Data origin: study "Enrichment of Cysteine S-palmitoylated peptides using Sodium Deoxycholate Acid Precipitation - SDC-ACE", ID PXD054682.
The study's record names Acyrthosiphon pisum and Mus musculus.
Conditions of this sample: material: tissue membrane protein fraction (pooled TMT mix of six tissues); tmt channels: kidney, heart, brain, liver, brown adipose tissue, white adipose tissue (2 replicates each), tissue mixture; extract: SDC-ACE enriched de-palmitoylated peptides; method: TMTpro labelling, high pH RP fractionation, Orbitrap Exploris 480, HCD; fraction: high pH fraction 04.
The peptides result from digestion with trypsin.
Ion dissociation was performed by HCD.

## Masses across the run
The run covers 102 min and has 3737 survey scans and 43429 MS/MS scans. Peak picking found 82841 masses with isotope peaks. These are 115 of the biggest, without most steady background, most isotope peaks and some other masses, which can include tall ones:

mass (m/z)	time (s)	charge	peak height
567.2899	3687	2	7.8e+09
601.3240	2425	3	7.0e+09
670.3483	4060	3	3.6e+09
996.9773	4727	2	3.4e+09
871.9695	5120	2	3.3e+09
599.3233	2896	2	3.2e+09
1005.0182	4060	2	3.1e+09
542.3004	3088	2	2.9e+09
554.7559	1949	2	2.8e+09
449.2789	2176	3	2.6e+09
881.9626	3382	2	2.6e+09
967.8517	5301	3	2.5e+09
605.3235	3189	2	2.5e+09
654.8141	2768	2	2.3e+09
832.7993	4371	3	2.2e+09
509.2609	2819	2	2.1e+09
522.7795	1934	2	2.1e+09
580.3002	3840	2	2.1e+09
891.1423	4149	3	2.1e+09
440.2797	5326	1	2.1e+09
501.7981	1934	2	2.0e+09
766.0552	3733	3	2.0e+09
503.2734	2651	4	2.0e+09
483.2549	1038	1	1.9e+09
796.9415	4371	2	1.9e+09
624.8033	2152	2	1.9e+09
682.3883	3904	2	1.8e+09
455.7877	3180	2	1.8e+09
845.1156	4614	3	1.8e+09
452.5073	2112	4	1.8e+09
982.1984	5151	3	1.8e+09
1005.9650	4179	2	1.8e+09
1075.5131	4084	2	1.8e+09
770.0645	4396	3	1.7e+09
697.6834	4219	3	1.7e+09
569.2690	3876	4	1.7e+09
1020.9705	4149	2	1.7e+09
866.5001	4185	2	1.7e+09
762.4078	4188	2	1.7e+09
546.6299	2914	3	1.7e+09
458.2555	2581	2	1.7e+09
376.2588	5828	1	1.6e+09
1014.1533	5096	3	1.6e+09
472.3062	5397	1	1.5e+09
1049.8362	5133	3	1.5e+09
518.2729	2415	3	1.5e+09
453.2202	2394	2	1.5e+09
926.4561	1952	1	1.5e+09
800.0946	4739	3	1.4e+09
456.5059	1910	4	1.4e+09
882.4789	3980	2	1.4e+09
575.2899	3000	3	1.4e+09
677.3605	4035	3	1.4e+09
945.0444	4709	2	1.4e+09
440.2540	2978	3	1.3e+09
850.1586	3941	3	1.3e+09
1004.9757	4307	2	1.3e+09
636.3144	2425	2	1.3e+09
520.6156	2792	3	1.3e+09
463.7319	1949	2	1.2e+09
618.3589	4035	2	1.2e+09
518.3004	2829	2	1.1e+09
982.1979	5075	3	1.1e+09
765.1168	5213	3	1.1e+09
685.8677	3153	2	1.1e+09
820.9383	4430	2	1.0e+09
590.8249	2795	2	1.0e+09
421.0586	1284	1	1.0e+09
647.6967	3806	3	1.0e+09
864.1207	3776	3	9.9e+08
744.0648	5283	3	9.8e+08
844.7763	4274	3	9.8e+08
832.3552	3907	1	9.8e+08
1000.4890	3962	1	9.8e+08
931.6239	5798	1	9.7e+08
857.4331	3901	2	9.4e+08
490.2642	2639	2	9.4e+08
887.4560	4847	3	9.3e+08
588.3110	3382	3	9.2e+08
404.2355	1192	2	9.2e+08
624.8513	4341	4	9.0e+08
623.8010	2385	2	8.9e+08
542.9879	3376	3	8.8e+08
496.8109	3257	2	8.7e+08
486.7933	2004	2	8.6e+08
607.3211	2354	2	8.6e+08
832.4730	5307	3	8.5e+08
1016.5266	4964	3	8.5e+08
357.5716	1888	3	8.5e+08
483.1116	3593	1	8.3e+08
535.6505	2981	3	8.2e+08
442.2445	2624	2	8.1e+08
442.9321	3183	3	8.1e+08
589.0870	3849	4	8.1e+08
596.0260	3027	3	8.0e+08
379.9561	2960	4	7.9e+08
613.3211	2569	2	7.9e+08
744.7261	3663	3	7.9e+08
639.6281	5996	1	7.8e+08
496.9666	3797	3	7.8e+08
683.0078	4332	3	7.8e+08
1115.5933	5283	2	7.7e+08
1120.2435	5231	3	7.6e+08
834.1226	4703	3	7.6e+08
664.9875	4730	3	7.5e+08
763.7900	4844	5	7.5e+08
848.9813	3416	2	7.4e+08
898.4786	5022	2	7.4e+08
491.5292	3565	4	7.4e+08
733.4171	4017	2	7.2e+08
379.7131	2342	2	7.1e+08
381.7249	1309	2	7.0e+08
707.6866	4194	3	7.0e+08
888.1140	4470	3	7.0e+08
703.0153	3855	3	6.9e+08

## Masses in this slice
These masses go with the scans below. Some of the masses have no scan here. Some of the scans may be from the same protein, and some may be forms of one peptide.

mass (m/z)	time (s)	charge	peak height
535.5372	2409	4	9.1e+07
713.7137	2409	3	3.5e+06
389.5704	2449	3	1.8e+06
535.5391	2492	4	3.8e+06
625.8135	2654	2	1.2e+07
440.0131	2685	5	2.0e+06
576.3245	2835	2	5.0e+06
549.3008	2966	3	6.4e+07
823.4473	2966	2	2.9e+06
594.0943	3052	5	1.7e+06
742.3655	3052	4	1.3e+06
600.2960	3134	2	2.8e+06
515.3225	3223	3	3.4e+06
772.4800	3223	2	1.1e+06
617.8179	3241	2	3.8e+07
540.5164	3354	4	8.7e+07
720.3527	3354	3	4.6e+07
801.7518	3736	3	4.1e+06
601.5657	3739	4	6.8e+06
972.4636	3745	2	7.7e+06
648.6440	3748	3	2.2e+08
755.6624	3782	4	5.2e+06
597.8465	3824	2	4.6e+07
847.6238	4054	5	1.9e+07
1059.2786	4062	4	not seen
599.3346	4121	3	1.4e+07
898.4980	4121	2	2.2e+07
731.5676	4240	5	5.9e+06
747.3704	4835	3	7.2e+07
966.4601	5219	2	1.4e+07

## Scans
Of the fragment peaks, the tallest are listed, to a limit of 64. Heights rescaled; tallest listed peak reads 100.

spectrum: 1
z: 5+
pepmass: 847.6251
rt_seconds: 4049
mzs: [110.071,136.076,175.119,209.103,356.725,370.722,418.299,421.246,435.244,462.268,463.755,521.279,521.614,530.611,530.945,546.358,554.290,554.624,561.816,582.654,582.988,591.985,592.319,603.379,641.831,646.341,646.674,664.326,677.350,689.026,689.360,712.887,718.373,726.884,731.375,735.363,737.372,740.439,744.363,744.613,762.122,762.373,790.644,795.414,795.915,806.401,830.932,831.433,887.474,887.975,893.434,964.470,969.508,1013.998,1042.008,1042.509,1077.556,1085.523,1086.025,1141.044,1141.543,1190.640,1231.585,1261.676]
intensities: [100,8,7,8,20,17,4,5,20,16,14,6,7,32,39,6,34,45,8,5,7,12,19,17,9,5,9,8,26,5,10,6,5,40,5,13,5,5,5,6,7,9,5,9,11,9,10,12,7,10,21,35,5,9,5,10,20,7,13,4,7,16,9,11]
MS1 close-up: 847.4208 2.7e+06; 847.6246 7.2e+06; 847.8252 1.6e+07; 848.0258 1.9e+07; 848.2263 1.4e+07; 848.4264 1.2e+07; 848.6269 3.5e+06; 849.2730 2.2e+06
Best match: (tmtpro)-LQGHEGPVC(cam)AVHAIYQSGPSEGEQHALIASAASDSTVR, probability 0.99
Source protein: Elongator complex protein 2 (Elp2, Q91WG4)
What each peak is:
  175.119 y1
  462.268 y4
  664.326 y6
  735.363 y7
  806.401 y8
  893.434 y9
  964.470 y10
  1077.556 y11
  1190.640 y12
  1261.676 y13
  1042.008 y21^2+
  1085.523 y22^2+
  418.299 b1
  546.358 b2
  603.379 b3
  740.439 b4
  370.722 b4^2+
  435.244 b5^2+
  463.755 b6^2+
  561.816 b8^2+
  641.831 b9^2+
  677.350 b10^2+
  726.884 b11^2+
  795.414 b12^2+
  530.611 b12^3+
  830.932 b13^2+
  554.290 b13^3+
  887.474 b14^2+
  591.985 b14^3+
  646.341 b15^3+
  689.026 b16^3+
  1141.044 y23-NH3^2+
  718.373 b11-NH3^2+
  209.103 int HA
  110.071 imm(H)
  136.076 imm(Y)
  530.945 b12^3+ M+1
  554.624 b13^3+ M+1
  592.319 b14^3+ M+1
  646.674 b15^3+ M+1
  689.360 b16^3+ M+1
  795.915 b12^2+ M+1
  831.433 b13^2+ M+1
  887.975 b14^2+ M+1
  1042.509 y21^2+ M+1
  1086.025 y22^2+ M+1
  1141.543 y23-NH3^2+ M+1

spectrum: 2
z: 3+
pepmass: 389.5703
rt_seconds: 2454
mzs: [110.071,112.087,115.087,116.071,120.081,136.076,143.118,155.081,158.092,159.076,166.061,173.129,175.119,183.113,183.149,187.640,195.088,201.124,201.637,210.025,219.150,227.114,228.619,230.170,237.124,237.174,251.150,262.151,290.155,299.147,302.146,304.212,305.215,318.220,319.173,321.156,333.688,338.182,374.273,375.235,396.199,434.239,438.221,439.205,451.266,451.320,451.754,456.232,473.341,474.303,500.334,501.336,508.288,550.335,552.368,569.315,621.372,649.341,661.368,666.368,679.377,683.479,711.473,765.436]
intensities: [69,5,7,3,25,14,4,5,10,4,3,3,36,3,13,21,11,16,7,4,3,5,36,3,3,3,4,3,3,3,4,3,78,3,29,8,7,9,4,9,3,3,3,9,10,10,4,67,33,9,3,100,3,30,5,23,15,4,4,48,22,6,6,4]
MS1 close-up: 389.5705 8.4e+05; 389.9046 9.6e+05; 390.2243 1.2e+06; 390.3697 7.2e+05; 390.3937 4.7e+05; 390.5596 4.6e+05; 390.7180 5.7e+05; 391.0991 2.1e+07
Best match: (tmtpro)-PVPIHGSR, probability 0.99
Source protein: 2',3'-cyclic-nucleotide 3'-phosphodiesterase (Cnp, P16330)
What each peak is:
  175.119 y1
  262.151 y2
  319.173 y3
  456.232 y4
  228.619 y4^2+
  569.315 y5
  666.368 y6
  333.688 y6^2+
  765.436 y7
  501.336 b2
  711.473 b4
  158.092 y1-NH3
  302.146 y3-NH3
  438.221 y4-H2O
  439.205 y4-NH3
  649.341 y6-NH3
  374.273 a1
  473.341 a2
  683.479 a4
  195.088 int HG
  251.150 int IH
  110.071 imm(H)
  112.087 imm(R-NH3)
  305.215 cleaved tag

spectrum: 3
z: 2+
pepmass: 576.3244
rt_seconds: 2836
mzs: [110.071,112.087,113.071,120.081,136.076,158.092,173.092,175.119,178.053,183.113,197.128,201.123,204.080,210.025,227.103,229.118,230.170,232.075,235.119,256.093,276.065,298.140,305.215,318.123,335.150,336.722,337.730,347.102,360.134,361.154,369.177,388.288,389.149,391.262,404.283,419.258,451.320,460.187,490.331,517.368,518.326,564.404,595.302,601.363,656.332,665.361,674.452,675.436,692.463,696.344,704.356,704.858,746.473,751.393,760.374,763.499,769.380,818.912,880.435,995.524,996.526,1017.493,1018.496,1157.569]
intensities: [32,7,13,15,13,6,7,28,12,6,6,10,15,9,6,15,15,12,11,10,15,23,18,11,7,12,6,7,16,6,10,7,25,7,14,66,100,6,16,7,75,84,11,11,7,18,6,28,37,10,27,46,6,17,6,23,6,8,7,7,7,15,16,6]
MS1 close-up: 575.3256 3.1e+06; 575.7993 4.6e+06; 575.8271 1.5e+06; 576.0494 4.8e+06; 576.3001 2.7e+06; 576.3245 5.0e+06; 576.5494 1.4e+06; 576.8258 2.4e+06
Best match: LDC(cam)AQLK(tmtpro), probability 0.98
Source protein: 2',3'-cyclic-nucleotide 3'-phosphodiesterase (Cnp, P16330)
What each peak is:
  451.320 y1
  564.404 y2
  692.463 y3
  763.499 y4
  229.118 b2
  389.149 b3
  460.187 b4
  674.452 y3-H2O
  675.436 y3-NH3
  746.473 y4-NH3
  201.123 a2
  361.154 a3
  347.102 int DC(cam)A
  360.134 int C(cam)AQ
  305.215 cleaved tag

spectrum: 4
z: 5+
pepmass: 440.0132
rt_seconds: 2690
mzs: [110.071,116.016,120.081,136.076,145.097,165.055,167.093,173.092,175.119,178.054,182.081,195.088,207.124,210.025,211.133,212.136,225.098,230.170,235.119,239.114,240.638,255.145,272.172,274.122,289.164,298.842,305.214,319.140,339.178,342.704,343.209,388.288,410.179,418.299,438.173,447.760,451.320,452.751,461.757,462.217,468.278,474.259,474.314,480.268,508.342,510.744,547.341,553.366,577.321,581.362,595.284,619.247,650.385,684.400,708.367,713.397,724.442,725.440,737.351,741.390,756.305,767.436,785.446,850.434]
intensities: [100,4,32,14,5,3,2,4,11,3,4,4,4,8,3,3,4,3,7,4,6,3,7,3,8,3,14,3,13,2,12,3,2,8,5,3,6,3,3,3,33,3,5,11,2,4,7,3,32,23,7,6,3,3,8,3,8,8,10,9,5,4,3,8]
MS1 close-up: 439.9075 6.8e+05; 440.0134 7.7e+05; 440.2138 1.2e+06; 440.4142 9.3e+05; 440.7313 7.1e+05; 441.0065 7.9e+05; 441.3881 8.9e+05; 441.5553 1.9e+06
Best match: (tmtpro)-LEHTHFFSHHGEGGHY, probability 0.95
Source protein: Ester hydrolase C11orf54 homolog (Q91V76)
What each peak is:
  182.081 y1
  319.140 y2
  619.247 y6
  756.305 y7
  418.299 b1
  547.341 b2
  684.400 b3
  342.704 b3^2+
  785.446 b4
  461.757 b5^2+
  767.436 b4-H2O
  452.751 b5-H2O^2+
  110.071 imm(H)
  120.081 imm(F)
  136.076 imm(Y)
  305.214 cleaved tag

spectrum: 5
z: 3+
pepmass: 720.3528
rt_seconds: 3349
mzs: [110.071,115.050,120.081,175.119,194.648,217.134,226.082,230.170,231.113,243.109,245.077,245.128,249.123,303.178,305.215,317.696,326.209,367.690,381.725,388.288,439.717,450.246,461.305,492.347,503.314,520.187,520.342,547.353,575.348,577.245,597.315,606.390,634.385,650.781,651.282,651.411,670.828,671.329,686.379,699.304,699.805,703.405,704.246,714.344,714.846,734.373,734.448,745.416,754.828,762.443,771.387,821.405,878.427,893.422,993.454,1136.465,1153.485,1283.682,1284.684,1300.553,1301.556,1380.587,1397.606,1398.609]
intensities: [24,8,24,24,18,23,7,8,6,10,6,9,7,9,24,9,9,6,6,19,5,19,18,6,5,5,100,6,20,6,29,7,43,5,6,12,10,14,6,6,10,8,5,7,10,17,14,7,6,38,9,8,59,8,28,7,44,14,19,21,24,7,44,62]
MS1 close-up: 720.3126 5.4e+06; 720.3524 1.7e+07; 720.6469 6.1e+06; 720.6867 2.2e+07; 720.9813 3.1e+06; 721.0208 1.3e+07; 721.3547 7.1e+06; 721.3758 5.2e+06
Best match: SK(tmtpro)NQPFC(cam)DGSHFFQR, probability 0.99
Source protein: CDGSH iron-sulfur domain-containing protein 3, mitochondrial (Cisd3, B1AR13)
What each peak is:
  175.119 y1
  303.178 y2
  450.246 y3
  597.315 y4
  734.373 y5
  367.690 y5^2+
  821.405 y6
  878.427 y7
  439.717 y7^2+
  993.454 y8
  1153.485 y9
  577.245 y9^2+
  1300.553 y10
  650.781 y10^2+
  1397.606 y11
  699.304 y11^2+
  520.342 b2
  634.385 b3
  317.696 b3^2+
  762.443 b4
  381.725 b4^2+
  1136.465 y9-NH3
  1380.587 y11-NH3
  754.828 y12-NH3^2+
  503.314 b2-NH3
  745.416 b4-NH3
  492.347 a2
  606.390 a3
  734.448 a4
  714.344 precursor-H2O^3+
  217.134 int PF-CO
  243.109 int NQ
  245.128 int PF
  520.187 int PFC(cam)D
  547.353 int K(tmtpro)N
  110.071 imm(H)
  120.081 imm(F)
  305.215 cleaved tag
  651.282 y10^2+ M+1
  699.805 y11^2+ M+1
  1301.556 y10 M+1
  1398.609 y11 M+1

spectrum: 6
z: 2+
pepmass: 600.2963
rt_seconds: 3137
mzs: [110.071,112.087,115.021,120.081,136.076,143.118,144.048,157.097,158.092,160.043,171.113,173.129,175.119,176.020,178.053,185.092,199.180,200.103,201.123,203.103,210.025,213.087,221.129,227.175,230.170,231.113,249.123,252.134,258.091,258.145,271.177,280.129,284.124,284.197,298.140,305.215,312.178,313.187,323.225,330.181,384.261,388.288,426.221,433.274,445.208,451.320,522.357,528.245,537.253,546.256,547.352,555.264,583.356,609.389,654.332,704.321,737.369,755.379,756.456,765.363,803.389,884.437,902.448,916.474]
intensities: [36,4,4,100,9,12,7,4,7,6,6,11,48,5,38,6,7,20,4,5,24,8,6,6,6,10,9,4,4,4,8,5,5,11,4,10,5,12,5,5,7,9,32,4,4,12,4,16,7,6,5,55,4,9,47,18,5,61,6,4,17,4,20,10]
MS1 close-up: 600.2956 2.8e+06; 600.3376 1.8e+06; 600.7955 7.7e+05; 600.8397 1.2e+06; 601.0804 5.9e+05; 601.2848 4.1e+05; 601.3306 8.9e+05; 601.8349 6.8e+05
Best match: no confident match

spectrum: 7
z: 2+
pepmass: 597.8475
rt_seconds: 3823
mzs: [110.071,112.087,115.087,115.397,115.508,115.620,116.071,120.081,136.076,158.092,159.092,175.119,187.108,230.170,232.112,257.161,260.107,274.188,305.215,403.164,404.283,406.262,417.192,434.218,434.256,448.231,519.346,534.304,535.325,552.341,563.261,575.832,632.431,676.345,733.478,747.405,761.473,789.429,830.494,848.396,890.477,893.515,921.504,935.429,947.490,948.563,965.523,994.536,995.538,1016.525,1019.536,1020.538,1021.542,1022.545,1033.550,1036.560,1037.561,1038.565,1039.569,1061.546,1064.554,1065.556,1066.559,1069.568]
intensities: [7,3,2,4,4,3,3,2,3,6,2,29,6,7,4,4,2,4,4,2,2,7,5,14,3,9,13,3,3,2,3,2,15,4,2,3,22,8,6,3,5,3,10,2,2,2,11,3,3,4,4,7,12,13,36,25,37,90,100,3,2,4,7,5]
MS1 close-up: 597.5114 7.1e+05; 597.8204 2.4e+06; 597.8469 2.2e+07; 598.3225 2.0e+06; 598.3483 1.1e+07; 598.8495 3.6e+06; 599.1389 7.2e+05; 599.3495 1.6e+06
Best match: (tmtpro)-TLLEC(cam)VR, probability 0.99
Source protein: Vacuolar protein sorting-associated protein 51 homolog (Vps51, Q3UVL4)
What each peak is:
  175.119 y1
  274.188 y2
  434.218 y3
  563.261 y4
  676.345 y5
  789.429 y6
  406.262 b1
  519.346 b2
  632.431 b3
  761.473 b4
  921.504 b5
  158.092 y1-NH3
  257.161 y2-NH3
  417.192 y3-NH3
  733.478 a4
  893.515 a5
  403.164 int LEC(cam)
  112.087 imm(R-NH3)
  305.215 cleaved tag

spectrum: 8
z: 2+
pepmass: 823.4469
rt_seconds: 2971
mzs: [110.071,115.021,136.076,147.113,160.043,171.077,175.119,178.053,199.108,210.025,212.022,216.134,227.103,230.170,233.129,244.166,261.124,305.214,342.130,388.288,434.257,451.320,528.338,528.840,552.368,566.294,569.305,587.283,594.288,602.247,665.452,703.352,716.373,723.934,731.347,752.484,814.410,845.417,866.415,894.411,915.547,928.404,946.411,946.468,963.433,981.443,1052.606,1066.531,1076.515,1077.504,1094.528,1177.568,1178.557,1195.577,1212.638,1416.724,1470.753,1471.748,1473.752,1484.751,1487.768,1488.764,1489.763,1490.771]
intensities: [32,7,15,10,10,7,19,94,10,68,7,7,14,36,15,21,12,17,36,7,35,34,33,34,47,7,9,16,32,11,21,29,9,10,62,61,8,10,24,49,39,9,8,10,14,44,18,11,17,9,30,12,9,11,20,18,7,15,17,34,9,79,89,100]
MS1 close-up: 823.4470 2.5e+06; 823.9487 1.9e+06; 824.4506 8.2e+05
Best match: (tmtpro)-EC(cam)HYSITK(tmtpro), probability 0.99
Source protein: Cysteine sulfinic acid decarboxylase (Csad, Q9DBE0)
What each peak is:
  451.320 y1
  552.368 y2
  665.452 y3
  752.484 y4
  915.547 y5
  1052.606 y6
  1212.638 y7
  434.257 b1
  594.288 b2
  731.347 b3
  894.411 b4
  981.443 b5
  1094.528 b6
  1195.577 b7
  963.433 b5-H2O
  1076.515 b6-H2O
  1177.568 b7-H2O
  566.294 a2
  703.352 a3
  866.415 a4
  1066.531 a6
  110.071 imm(H)
  136.076 imm(Y)
  305.214 cleaved tag

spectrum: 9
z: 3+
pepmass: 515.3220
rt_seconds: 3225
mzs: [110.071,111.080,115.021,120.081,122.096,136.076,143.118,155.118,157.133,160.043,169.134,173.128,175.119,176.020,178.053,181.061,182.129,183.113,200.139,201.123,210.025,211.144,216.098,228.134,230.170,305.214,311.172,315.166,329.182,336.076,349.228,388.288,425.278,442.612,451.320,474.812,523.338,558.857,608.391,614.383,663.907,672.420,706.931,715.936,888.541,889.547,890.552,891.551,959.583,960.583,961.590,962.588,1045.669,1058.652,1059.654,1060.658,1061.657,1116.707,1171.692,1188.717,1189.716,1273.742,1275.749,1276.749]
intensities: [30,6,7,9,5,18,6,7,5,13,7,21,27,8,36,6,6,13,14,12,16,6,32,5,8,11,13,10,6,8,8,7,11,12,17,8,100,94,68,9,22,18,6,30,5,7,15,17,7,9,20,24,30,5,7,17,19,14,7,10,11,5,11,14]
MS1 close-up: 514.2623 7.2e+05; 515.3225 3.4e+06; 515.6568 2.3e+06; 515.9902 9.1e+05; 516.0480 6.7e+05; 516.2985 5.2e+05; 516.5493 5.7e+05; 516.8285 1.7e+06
Best match: LSQVAPVLK(tmtpro)ER, probability 0.99
Source protein: Cysteine sulfinic acid decarboxylase (Csad, Q9DBE0)
What each peak is:
  175.119 y1
  425.278 y4^2+
  474.812 y5^2+
  1045.669 y6
  523.338 y6^2+
  1116.707 y7
  558.857 y7^2+
  608.391 y8^2+
  672.420 y9^2+
  715.936 y10^2+
  201.123 b2
  329.182 b3
  663.907 y9-NH3^2+
  706.931 y10-H2O^2+
  183.113 b2-H2O
  311.172 b3-H2O
  173.128 a2
  200.139 int QV-CO
  216.098 int SQ
  228.134 int QV
  315.166 int SQV
  305.214 cleaved tag

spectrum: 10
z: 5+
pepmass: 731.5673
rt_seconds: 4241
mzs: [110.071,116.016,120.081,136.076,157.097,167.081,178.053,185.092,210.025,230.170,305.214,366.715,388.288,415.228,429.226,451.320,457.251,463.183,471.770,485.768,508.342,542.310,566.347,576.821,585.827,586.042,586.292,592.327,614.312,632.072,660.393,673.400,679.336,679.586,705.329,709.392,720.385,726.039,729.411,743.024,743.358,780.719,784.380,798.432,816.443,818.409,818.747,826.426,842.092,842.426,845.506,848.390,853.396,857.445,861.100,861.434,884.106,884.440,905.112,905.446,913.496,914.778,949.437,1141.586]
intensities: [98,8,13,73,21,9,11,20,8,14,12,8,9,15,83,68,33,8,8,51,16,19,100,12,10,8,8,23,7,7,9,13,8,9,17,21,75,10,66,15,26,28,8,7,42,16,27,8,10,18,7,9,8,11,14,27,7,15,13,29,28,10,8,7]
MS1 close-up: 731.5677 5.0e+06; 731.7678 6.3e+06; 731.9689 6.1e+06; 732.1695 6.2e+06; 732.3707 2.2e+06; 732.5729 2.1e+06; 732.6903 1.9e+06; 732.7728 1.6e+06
Best match: (tmtpro)-SAEQHLISMC(cam)EDHDRILLAGC(cam)PSYDK(tmtpro), probability 0.99
Source protein: Bifunctional UDP-N-acetylglucosamine 2-epimerase/N-acetylmannosamine kinase (Gne, Q91WG8)
What each peak is:
  451.320 y1
  566.347 y2
  729.411 y3
  816.443 y4
  913.496 y5
  457.251 y5^2+
  592.327 b3
  720.385 b4
  857.445 b5
  429.226 b5^2+
  485.768 b6^2+
  542.310 b7^2+
  585.827 b8^2+
  853.396 b12^2+
  705.329 b15^3+
  743.024 b16^3+
  780.719 b17^3+
  818.409 b18^3+
  842.092 b19^3+
  861.100 b20^3+
  798.432 y4-H2O
  576.821 b8-H2O^2+
  157.097 int PS-CO
  167.081 int PS-H2O
  185.092 int PS
  463.183 int PSYD
  110.071 imm(H)
  136.076 imm(Y)
  305.214 cleaved tag
  743.358 b16^3+ M+1
  818.747 b18^3+ M+1
  842.426 b19^3+ M+1
  861.434 b20^3+ M+1

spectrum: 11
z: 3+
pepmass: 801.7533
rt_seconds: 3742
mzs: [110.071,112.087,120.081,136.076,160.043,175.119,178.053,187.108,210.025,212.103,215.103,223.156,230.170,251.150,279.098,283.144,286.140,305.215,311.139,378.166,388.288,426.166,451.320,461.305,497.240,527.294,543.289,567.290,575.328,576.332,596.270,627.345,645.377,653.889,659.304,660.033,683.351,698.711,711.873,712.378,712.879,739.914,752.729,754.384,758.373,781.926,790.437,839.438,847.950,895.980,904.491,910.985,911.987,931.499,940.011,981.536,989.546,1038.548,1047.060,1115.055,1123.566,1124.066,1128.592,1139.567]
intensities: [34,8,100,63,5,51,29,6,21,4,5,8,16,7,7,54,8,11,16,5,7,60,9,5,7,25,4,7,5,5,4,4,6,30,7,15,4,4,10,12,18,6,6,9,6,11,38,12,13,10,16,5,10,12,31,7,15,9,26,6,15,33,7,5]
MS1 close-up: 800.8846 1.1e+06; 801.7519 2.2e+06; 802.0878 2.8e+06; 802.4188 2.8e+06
Best match: FYDVALDTGDK(tmtpro)VVQC(cam)GRR, probability 0.99
Source protein: Cysteine sulfinic acid decarboxylase (Csad, Q9DBE0)
What each peak is:
  175.119 y1
  653.889 y8^2+
  739.914 y10^2+
  790.437 y11^2+
  847.950 y12^2+
  904.491 y13^2+
  940.011 y14^2+
  989.546 y15^2+
  660.033 y15^3+
  1047.060 y16^2+
  1128.592 y17^2+
  752.729 y17^3+
  311.139 b2
  426.166 b3
  596.270 b5
  659.304 y5-NH3
  758.373 y6-NH3
  645.377 y8-NH3^2+
  781.926 y11-NH3^2+
  839.438 y12-NH3^2+
  895.980 y13-NH3^2+
  931.499 y14-NH3^2+
  1038.548 y16-NH3^2+
  283.144 a2
  187.108 int DV-CO
  215.103 int DV
  279.098 int YD
  286.140 int DVA
  378.166 int YDV
  112.087 imm(R-NH3)
  120.081 imm(F)
  136.076 imm(Y)
  305.215 cleaved tag

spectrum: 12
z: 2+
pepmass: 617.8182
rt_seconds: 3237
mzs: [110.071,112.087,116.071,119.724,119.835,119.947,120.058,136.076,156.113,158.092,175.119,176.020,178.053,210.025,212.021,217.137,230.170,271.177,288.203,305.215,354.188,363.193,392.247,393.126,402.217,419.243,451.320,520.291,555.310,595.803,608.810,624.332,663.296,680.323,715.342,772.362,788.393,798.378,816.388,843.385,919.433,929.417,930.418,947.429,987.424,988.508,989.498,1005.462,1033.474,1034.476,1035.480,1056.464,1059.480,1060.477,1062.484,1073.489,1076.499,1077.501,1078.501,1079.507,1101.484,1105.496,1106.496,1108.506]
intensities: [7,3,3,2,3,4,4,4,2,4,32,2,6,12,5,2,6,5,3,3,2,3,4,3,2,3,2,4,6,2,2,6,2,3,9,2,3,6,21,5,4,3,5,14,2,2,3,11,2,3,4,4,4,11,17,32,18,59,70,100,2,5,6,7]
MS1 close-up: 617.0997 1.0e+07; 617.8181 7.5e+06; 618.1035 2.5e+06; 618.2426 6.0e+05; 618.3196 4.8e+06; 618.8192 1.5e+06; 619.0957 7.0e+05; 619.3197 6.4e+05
Best match: (tmtpro)-SYC(cam)TMIR, probability 0.99
Source protein: Small ribosomal subunit protein mS39 (Ptcd3, Q14C51)
What each peak is:
  175.119 y1
  288.203 y2
  419.243 y3
  520.291 y4
  680.323 y5
  843.385 y6
  392.247 b1
  555.310 b2
  715.342 b3
  816.388 b4
  947.429 b5
  158.092 y1-NH3
  271.177 y2-NH3
  402.217 y3-NH3
  663.296 y5-NH3
  798.378 b4-H2O
  929.417 b5-H2O
  788.393 a4
  919.433 a5
  608.810 precursor-H2O^2+
  393.126 int C(cam)TM
  112.087 imm(R-NH3)
  136.076 imm(Y)
  305.215 cleaved tag

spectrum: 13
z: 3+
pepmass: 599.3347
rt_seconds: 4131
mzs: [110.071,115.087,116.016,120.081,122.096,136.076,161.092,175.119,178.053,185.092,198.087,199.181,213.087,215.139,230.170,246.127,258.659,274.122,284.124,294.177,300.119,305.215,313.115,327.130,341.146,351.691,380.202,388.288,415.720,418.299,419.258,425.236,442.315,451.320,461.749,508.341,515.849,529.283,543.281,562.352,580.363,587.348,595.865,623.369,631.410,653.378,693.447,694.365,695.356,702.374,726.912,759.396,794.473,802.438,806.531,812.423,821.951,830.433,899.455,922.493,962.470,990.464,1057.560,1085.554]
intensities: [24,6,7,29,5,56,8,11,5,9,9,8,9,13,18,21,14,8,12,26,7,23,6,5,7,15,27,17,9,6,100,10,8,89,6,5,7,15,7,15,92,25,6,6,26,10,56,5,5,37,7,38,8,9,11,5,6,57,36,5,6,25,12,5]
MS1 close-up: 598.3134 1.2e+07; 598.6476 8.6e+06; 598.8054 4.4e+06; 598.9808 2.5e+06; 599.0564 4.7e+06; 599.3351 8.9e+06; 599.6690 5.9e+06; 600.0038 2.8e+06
Best match: (tmtpro)-NPADGAC(cam)LLEK(tmtpro), probability 0.99
Source protein: Ester hydrolase C11orf54 homolog (Q91V76)
What each peak is:
  451.320 y1
  580.363 y2
  693.447 y3
  806.531 y4
  419.258 b1
  587.348 b3
  702.374 b4
  759.396 b5
  830.433 b6
  990.464 b7
  562.352 y2-H2O
  812.423 b6-H2O
  802.438 a6
  962.470 a7
  246.127 int C(cam)L-CO
  274.122 int C(cam)L
  284.124 int PAD
  341.146 int PADG
  305.215 cleaved tag

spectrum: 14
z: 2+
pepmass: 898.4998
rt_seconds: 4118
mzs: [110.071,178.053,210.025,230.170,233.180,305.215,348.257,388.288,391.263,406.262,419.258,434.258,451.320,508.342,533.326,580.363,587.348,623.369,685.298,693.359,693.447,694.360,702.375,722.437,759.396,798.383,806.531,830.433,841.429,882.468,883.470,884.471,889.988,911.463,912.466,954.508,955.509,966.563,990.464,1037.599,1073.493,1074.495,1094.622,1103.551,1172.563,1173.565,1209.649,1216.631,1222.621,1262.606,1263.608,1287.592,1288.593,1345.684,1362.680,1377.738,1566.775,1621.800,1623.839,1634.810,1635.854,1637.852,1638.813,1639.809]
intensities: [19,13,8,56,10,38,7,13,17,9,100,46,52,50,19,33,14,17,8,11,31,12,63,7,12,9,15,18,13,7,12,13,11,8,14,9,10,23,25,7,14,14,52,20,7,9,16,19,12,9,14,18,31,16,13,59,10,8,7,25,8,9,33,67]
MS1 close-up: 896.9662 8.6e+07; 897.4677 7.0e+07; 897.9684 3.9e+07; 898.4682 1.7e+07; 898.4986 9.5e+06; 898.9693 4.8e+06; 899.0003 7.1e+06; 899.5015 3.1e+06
Same neutral mass as scan 13, in a different charge state and at about the same time. The peaks in common include scan 13's b4, b5, b6, b7, y1, y2, y3 and y4.
Best match: (tmtpro)-NPADGAC(cam)LLEK(tmtpro), probability 0.99
Source protein: Ester hydrolase C11orf54 homolog (Q91V76)
What each peak is:
  451.320 y1
  580.363 y2
  693.447 y3
  806.531 y4
  966.563 y5
  1037.599 y6
  1094.622 y7
  1209.649 y8
  1377.738 y10
  419.258 b1
  587.348 b3
  702.375 b4
  759.396 b5
  830.433 b6
  990.464 b7
  1103.551 b8
  1216.631 b9
  1345.684 b10
  391.263 a1
  889.988 precursor-NH3^2+
  305.215 cleaved tag

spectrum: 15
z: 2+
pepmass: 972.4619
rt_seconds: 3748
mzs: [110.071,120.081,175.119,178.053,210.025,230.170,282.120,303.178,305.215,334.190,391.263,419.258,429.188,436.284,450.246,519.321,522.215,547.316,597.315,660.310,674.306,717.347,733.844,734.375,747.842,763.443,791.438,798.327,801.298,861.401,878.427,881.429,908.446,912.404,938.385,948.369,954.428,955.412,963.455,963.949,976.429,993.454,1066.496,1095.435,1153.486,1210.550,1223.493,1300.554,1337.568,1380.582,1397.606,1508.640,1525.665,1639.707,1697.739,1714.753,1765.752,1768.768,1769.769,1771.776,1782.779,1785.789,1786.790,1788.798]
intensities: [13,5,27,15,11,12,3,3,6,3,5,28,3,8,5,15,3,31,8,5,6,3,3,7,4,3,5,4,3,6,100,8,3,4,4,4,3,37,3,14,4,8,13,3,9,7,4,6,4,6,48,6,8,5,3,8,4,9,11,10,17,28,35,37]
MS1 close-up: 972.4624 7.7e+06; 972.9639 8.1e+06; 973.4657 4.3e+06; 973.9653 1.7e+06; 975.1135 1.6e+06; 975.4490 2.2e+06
Against scan 5, this peptide measures about 215.13 Da lighter. Shared peaks include that scan's y3, y4, y5, y7, y8, y9, y10 and y11. Moved by the same mass: that scan's b3 to 419.258 (b1 here), b4 to 547.316 (b2 here).
Best match: (tmtpro)-NQPFC(cam)DGSHFFQR, probability 0.99
Source protein: CDGSH iron-sulfur domain-containing protein 3, mitochondrial (Cisd3, B1AR13)
What each peak is:
  175.119 y1
  303.178 y2
  450.246 y3
  597.315 y4
  734.375 y5
  878.427 y7
  993.454 y8
  1153.486 y9
  1300.554 y10
  1397.606 y11
  1525.665 y12
  419.258 b1
  547.316 b2
  791.438 b4
  1066.496 b6
  1210.550 b8
  674.306 b9^2+
  747.842 b10^2+
  717.347 y5-NH3
  861.401 y7-NH3
  976.429 y8-NH3
  1380.582 y11-NH3
  1508.640 y12-NH3
  391.263 a1
  519.321 a2
  763.443 a4
  963.455 precursor-H2O^2+
  963.949 precursor-NH3^2+
  282.120 int GSH
  429.188 int GSHF
  110.071 imm(H)
  120.081 imm(F)
  305.215 cleaved tag

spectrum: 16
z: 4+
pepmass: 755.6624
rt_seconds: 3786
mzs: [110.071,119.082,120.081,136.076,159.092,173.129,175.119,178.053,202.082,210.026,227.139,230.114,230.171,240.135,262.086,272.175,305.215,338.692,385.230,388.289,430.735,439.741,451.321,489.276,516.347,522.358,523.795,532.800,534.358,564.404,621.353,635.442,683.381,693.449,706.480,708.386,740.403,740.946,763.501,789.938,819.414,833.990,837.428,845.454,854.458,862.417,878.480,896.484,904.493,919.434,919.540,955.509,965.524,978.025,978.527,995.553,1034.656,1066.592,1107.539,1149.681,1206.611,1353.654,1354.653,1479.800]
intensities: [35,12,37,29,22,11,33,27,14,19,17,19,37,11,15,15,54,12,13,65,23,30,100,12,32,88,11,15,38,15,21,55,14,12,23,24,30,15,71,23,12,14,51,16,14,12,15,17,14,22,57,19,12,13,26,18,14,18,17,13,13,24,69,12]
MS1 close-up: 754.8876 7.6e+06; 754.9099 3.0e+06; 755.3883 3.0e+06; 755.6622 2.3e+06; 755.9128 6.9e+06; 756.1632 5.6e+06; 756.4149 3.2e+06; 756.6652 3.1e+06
Best match: GTSASEK(tmtpro)VC(cam)EWK(tmtpro)EPEELK(tmtpro), probability 0.90
Source protein: Cysteine sulfinic acid decarboxylase (Csad, Q9DBE0)
What each peak is:
  451.321 y1
  564.404 y2
  693.449 y3
  919.540 y5
  740.946 y7^2+
  833.990 y8^2+
  978.527 y10^2+
  965.524 b7
  532.800 b8^2+
  1353.654 b10
  819.414 b16^3+
  523.795 b8-H2O^2+
  1206.611 b9-H2O
  159.092 imm(W)
  305.215 cleaved tag

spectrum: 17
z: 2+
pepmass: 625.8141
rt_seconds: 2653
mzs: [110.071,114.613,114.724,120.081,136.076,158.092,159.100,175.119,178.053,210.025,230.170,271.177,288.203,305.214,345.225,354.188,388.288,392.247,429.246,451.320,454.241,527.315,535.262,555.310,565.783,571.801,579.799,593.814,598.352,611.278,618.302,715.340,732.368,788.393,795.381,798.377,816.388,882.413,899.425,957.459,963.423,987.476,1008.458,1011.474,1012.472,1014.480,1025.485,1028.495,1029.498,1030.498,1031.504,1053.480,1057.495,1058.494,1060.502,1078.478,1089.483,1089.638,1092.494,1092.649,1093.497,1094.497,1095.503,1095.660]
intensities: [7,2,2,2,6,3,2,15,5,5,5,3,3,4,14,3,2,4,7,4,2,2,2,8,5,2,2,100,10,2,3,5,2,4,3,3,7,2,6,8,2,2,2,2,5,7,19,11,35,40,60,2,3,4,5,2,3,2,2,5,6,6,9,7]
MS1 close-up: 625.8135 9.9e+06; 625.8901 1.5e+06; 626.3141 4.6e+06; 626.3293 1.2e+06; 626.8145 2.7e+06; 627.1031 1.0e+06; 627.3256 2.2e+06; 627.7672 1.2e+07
Relative to scan 12, this peptide measures about 15.99 Da heavier. Recurring here: scan 12's b1, b2, b3, b4, y1 and y2. Shifted by that mass: scan 12's b5 to 963.423.
Best match: (tmtpro)-SYC(cam)TM(ox)IR, probability 0.90
Source protein: Small ribosomal subunit protein mS39 (Ptcd3, Q14C51)
What each peak is:
  175.119 y1
  288.203 y2
  392.247 b1
  555.310 b2
  715.340 b3
  816.388 b4
  963.423 b5
  158.092 y1-NH3
  271.177 y2-NH3
  795.381 y6-CH4SO
  798.377 b4-H2O
  899.425 b5-CH4SO
  1058.494 b6-H2O
  527.315 a2
  788.393 a4
  593.814 precursor-CH4SO^2+
  136.076 imm(Y)
  305.214 cleaved tag

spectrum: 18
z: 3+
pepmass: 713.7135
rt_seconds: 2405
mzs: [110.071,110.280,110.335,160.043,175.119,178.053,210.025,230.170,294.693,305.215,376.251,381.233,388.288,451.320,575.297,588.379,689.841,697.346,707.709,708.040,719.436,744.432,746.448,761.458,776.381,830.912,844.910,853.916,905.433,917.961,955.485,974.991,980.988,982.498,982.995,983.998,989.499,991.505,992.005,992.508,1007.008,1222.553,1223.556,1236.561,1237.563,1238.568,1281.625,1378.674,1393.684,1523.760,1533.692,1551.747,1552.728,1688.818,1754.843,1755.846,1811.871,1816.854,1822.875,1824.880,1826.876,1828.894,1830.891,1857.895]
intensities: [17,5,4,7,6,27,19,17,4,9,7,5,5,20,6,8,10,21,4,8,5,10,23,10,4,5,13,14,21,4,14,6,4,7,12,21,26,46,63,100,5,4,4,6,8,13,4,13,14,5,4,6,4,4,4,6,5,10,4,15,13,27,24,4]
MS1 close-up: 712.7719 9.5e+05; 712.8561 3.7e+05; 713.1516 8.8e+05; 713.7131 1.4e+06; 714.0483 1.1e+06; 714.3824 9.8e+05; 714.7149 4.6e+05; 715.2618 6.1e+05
Best match: (tmtpro)-ATQRPPYC(cam)DGTHK(tmtpro), probability 0.99
Source protein: CDGSH iron-sulfur domain-containing protein 3, mitochondrial (Cisd3, B1AR13)
What each peak is:
  451.320 y1
  588.379 y2
  294.693 y2^2+
  746.448 y4
  1281.625 y8
  1378.674 y9
  689.841 y9^2+
  376.251 b1
  761.458 b4
  381.233 b4^2+
  1393.684 b9
  697.346 b9^2+
  1551.747 b11
  776.381 b11^2+
  1688.818 b12
  844.910 b12^2+
  744.432 b4-NH3
  1523.760 a11
  707.709 precursor-H2O^3+
  708.040 precursor-NH3^3+
  110.071 imm(H)
  305.215 cleaved tag

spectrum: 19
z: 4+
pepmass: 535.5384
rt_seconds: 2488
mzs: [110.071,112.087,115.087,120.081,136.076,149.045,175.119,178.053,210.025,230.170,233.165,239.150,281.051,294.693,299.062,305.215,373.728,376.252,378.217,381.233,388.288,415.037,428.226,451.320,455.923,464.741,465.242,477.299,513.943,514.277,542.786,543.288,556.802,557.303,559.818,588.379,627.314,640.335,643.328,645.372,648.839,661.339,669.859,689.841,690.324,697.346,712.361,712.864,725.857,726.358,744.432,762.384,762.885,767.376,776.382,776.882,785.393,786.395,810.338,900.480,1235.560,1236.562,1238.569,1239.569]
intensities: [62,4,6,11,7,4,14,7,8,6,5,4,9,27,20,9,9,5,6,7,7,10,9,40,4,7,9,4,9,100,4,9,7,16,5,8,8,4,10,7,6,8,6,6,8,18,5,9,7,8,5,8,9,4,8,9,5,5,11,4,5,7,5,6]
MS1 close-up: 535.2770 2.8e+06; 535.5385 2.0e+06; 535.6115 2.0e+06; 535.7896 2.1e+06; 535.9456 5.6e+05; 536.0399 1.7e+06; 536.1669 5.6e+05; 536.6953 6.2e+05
The same neutral mass as scan 18, at another charge. Shared peaks include that scan's b1, b4^2+, b9^2+, b11^2+, y1, y2, y2^2+ and y9^2+.
Best match: (tmtpro)-ATQRPPYC(cam)DGTHK(tmtpro), probability 0.99
Source protein: CDGSH iron-sulfur domain-containing protein 3, mitochondrial (Cisd3, B1AR13)
What each peak is:
  451.320 y1
  588.379 y2
  294.693 y2^2+
  373.728 y4^2+
  689.841 y9^2+
  376.252 b1
  477.299 b2
  381.233 b4^2+
  559.818 b7^2+
  697.346 b9^2+
  725.857 b10^2+
  776.382 b11^2+
  744.432 b4-NH3
  767.376 b11-H2O^2+
  514.277 int RPPY
  110.071 imm(H)
  112.087 imm(R-NH3)
  136.076 imm(Y)
  305.215 cleaved tag
  726.358 b10^2+ M+1
  776.882 b11^2+ M+1

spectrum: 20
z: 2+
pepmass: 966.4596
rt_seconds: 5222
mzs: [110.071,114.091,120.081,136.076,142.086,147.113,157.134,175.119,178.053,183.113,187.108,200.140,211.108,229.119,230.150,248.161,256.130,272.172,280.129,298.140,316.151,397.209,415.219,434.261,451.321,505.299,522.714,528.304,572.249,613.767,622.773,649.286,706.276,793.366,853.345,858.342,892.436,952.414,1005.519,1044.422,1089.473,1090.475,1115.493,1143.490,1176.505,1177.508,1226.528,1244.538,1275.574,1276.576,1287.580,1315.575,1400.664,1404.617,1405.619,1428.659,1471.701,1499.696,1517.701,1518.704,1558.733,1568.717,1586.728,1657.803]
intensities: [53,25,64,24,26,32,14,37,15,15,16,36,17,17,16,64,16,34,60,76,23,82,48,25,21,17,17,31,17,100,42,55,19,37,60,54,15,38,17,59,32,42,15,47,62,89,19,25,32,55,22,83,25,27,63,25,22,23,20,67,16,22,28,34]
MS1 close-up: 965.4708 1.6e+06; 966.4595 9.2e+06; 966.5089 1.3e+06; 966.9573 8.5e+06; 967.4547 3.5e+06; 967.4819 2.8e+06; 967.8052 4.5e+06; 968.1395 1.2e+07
Best match: (ac)-VSSVLEVSHVFC(cam)C(cam)PNR, probability 0.99
Source protein: Elongator complex protein 2 (Elp2, Q91WG4)
What each peak is:
  175.119 y1
  706.276 y5
  853.345 y6
  952.414 y7
  1089.473 y8
  1176.505 y9
  1275.574 y10
  1404.617 y11
  1517.701 y12
  142.086 b1
  229.119 b2
  316.151 b3
  415.219 b4
  528.304 b5
  1499.696 y12-H2O
  211.108 b2-H2O
  298.140 b3-H2O
  397.209 b4-H2O
  114.091 a1
  110.071 imm(H)
  120.081 imm(F)
  1090.475 y8 M+1
  1177.508 y9 M+1

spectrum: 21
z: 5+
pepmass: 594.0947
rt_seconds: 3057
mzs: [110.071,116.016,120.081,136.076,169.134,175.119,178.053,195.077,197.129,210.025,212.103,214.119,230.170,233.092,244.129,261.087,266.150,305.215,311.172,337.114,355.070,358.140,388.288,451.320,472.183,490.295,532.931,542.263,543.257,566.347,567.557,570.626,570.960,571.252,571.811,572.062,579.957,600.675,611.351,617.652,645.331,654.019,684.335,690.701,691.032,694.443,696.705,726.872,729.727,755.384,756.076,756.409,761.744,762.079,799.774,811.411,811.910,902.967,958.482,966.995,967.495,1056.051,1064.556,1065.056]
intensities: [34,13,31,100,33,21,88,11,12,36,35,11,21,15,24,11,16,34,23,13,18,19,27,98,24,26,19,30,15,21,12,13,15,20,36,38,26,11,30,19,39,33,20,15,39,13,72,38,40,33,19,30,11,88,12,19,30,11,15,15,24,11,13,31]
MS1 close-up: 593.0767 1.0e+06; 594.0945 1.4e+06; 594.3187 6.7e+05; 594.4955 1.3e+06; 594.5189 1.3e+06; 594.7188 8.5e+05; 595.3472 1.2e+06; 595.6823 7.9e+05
Best match: (tmtpro)-GAGFGPEHNRHC(cam)LLTC(cam)EDC(cam)K(tmtpro), probability 0.90
Source protein: OCIA domain-containing protein 2 (Ociad2, Q9D8W7)
What each peak is:
  451.320 y1
  611.351 y2
  490.295 b3
  542.263 b12^3+
  579.957 b13^3+
  617.652 b14^3+
  967.495 b15-H2O^2+
  110.071 imm(H)
  120.081 imm(F)
  305.215 cleaved tag

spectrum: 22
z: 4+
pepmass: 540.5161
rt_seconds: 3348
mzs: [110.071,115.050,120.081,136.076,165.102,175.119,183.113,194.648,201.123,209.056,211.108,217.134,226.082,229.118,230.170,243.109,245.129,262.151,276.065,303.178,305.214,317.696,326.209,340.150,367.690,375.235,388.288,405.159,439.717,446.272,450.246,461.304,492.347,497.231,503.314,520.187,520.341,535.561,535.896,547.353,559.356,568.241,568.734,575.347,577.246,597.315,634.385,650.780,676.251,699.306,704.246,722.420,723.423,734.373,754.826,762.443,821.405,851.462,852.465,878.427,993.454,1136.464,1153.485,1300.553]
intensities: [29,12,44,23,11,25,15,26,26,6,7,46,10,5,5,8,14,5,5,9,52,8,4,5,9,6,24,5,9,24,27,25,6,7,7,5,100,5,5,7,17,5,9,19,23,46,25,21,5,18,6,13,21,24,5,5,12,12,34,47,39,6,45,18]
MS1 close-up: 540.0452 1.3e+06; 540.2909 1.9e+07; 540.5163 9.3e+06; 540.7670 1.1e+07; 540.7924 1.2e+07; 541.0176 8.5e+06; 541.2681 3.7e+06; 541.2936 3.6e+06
The same neutral mass as scan 5, in a different charge state and at about the same time. Recurring here: scan 5's y7, y7^2+, y8, y9, y9^2+, y10, y10^2+ and y11^2+.
Best match: SK(tmtpro)NQPFC(cam)DGSHFFQR, probability 0.99
Source protein: CDGSH iron-sulfur domain-containing protein 3, mitochondrial (Cisd3, B1AR13)
What each peak is:
  175.119 y1
  303.178 y2
  450.246 y3
  597.315 y4
  734.373 y5
  367.690 y5^2+
  821.405 y6
  878.427 y7
  439.717 y7^2+
  993.454 y8
  497.231 y8^2+
  1153.485 y9
  577.246 y9^2+
  1300.553 y10
  650.780 y10^2+
  699.306 y11^2+
  520.341 b2
  634.385 b3
  317.696 b3^2+
  762.443 b4
  1136.464 y9-NH3
  568.241 y9-H2O^2+
  568.734 y9-NH3^2+
  754.826 y12-NH3^2+
  503.314 b2-NH3
  492.347 a2
  217.134 int PF-CO
  243.109 int NQ
  245.129 int PF
  276.065 int C(cam)D
  405.159 int PFC(cam)
  520.187 int PFC(cam)D
  547.353 int K(tmtpro)N
  110.071 imm(H)
  120.081 imm(F)
  305.214 cleaved tag

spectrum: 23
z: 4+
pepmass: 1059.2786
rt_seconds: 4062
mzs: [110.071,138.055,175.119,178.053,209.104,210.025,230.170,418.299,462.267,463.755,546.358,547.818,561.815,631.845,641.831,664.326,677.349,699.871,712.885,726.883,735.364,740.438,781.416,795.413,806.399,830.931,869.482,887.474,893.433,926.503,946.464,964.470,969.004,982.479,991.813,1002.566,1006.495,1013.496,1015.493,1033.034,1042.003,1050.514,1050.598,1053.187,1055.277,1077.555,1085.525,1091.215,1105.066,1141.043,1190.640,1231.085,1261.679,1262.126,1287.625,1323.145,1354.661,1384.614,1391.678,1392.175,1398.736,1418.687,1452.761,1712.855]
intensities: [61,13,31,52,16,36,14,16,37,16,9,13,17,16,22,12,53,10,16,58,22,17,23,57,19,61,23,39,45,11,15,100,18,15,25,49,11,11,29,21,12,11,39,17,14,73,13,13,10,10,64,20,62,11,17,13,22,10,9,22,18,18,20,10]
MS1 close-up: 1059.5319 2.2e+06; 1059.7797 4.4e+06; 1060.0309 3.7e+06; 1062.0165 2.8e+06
The same neutral mass as scan 1, in a different charge state and at about the same time. Recurring here: that scan's y8, y9, y10, y11, y12, y13, y21^2+ and y22^2+.
Best match: (tmtpro)-LQGHEGPVC(cam)AVHAIYQSGPSEGEQHALIASAASDSTVR, probability 0.99
Source protein: Elongator complex protein 2 (Elp2, Q91WG4)
What each peak is:
  175.119 y1
  462.267 y4
  664.326 y6
  735.364 y7
  806.399 y8
  893.433 y9
  964.470 y10
  1077.555 y11
  1190.640 y12
  1261.679 y13
  1398.736 y14
  699.871 y14^2+
  1712.855 y17
  1013.496 y20^2+
  1042.003 y21^2+
  1085.525 y22^2+
  1231.085 y24^2+
  1287.625 y25^2+
  1323.145 y26^2+
  1391.678 y27^2+
  418.299 b1
  546.358 b2
  740.438 b4
  869.482 b5
  926.503 b6
  463.755 b6^2+
  561.815 b8^2+
  641.831 b9^2+
  677.349 b10^2+
  1452.761 b11
  726.883 b11^2+
  795.413 b12^2+
  830.931 b13^2+
  887.474 b14^2+
  969.004 b15^2+
  1033.034 b16^2+
  1105.066 b18^2+
  1354.661 b23^2+
  1418.687 b24^2+
  991.813 b25^3+
  1015.493 b26^3+
  1053.187 b27^3+
  946.464 y10-H2O
  1141.043 y23-NH3^2+
  209.104 int HA
  110.071 imm(H)
  1392.175 y27^2+ M+1

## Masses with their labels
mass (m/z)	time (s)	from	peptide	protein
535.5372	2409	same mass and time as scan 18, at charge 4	(tmtpro)-ATQRPPYC(cam)DGTHK(tmtpro)	Cisd3
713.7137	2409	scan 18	(tmtpro)-ATQRPPYC(cam)DGTHK(tmtpro)	Cisd3
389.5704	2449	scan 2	(tmtpro)-PVPIHGSR	Cnp
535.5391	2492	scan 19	(tmtpro)-ATQRPPYC(cam)DGTHK(tmtpro)	Cisd3
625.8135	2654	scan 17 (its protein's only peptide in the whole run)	(tmtpro)-SYC(cam)TM(ox)IR	Ptcd3 (rests on one peptide)
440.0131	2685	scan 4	(tmtpro)-LEHTHFFSHHGEGGHY	Ester hydrolase C11orf54 homolog (Q91V76)
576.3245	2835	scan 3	LDC(cam)AQLK(tmtpro)	Cnp
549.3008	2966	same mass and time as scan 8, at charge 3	(tmtpro)-EC(cam)HYSITK(tmtpro)	Csad
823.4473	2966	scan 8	(tmtpro)-EC(cam)HYSITK(tmtpro)	Csad
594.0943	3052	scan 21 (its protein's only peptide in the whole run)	(tmtpro)-GAGFGPEHNRHC(cam)LLTC(cam)EDC(cam)K(tmtpro)	Ociad2 (rests on one peptide)
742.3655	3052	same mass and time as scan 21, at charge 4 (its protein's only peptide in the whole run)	(tmtpro)-GAGFGPEHNRHC(cam)LLTC(cam)EDC(cam)K(tmtpro)	Ociad2 (rests on one peptide)
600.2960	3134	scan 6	unknown	-
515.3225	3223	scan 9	LSQVAPVLK(tmtpro)ER	Csad
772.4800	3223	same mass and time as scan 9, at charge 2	LSQVAPVLK(tmtpro)ER	Csad
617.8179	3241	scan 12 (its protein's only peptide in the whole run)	(tmtpro)-SYC(cam)TMIR	Ptcd3 (rests on one peptide)
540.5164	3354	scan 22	SK(tmtpro)NQPFC(cam)DGSHFFQR	Cisd3
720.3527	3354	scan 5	SK(tmtpro)NQPFC(cam)DGSHFFQR	Cisd3
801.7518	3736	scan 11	FYDVALDTGDK(tmtpro)VVQC(cam)GRR	Csad
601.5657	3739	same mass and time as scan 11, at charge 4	FYDVALDTGDK(tmtpro)VVQC(cam)GRR	Csad
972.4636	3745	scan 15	(tmtpro)-NQPFC(cam)DGSHFFQR	Cisd3
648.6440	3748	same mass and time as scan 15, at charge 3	(tmtpro)-NQPFC(cam)DGSHFFQR	Cisd3
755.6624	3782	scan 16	GTSASEK(tmtpro)VC(cam)EWK(tmtpro)EPEELK(tmtpro)	Csad
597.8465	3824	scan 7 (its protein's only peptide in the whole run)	(tmtpro)-TLLEC(cam)VR	Vps51 (rests on one peptide)
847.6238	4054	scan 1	(tmtpro)-LQGHEGPVC(cam)AVHAIYQSGPSEGEQHALIASAASDSTVR	Elp2
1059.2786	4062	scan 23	(tmtpro)-LQGHEGPVC(cam)AVHAIYQSGPSEGEQHALIASAASDSTVR	Elp2
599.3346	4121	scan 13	(tmtpro)-NPADGAC(cam)LLEK(tmtpro)	Ester hydrolase C11orf54 homolog (Q91V76)
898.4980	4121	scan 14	(tmtpro)-NPADGAC(cam)LLEK(tmtpro)	Ester hydrolase C11orf54 homolog (Q91V76)
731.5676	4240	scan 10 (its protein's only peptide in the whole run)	(tmtpro)-SAEQHLISMC(cam)EDHDRILLAGC(cam)PSYDK(tmtpro)	Gne (rests on one peptide)
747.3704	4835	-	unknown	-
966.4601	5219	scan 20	(ac)-VSSVLEVSHVFC(cam)C(cam)PNR	Elp2

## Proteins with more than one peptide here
- Scans 1, 20 and 23: 2 peptides of Elongator complex protein 2 (Elp2, Q91WG4). These scans cover residues 2-17 and 103-140 of its 831 residues.
- Scans 2 and 3: 2 peptides of 2',3'-cyclic-nucleotide 3'-phosphodiesterase (Cnp, P16330). These scans cover residues 155-161 and 402-409 of its 420 residues.
- Scans 4, 13 and 14: 2 peptides of Ester hydrolase C11orf54 homolog (Q91V76). These scans cover residues 134-144 and 264-279 of its 315 residues.
- Scans 5, 15, 18, 19 and 22: 3 peptides of CDGSH iron-sulfur domain-containing protein 3, mitochondrial (Cisd3, B1AR13). These scans cover residues 75-89 and 112-124 of its 137 residues.
- Scans 8, 9, 11 and 16: 4 peptides of Cysteine sulfinic acid decarboxylase (Csad, Q9DBE0). These scans cover residues 36-53, 189-196, 342-359 and 434-444 of its 493 residues.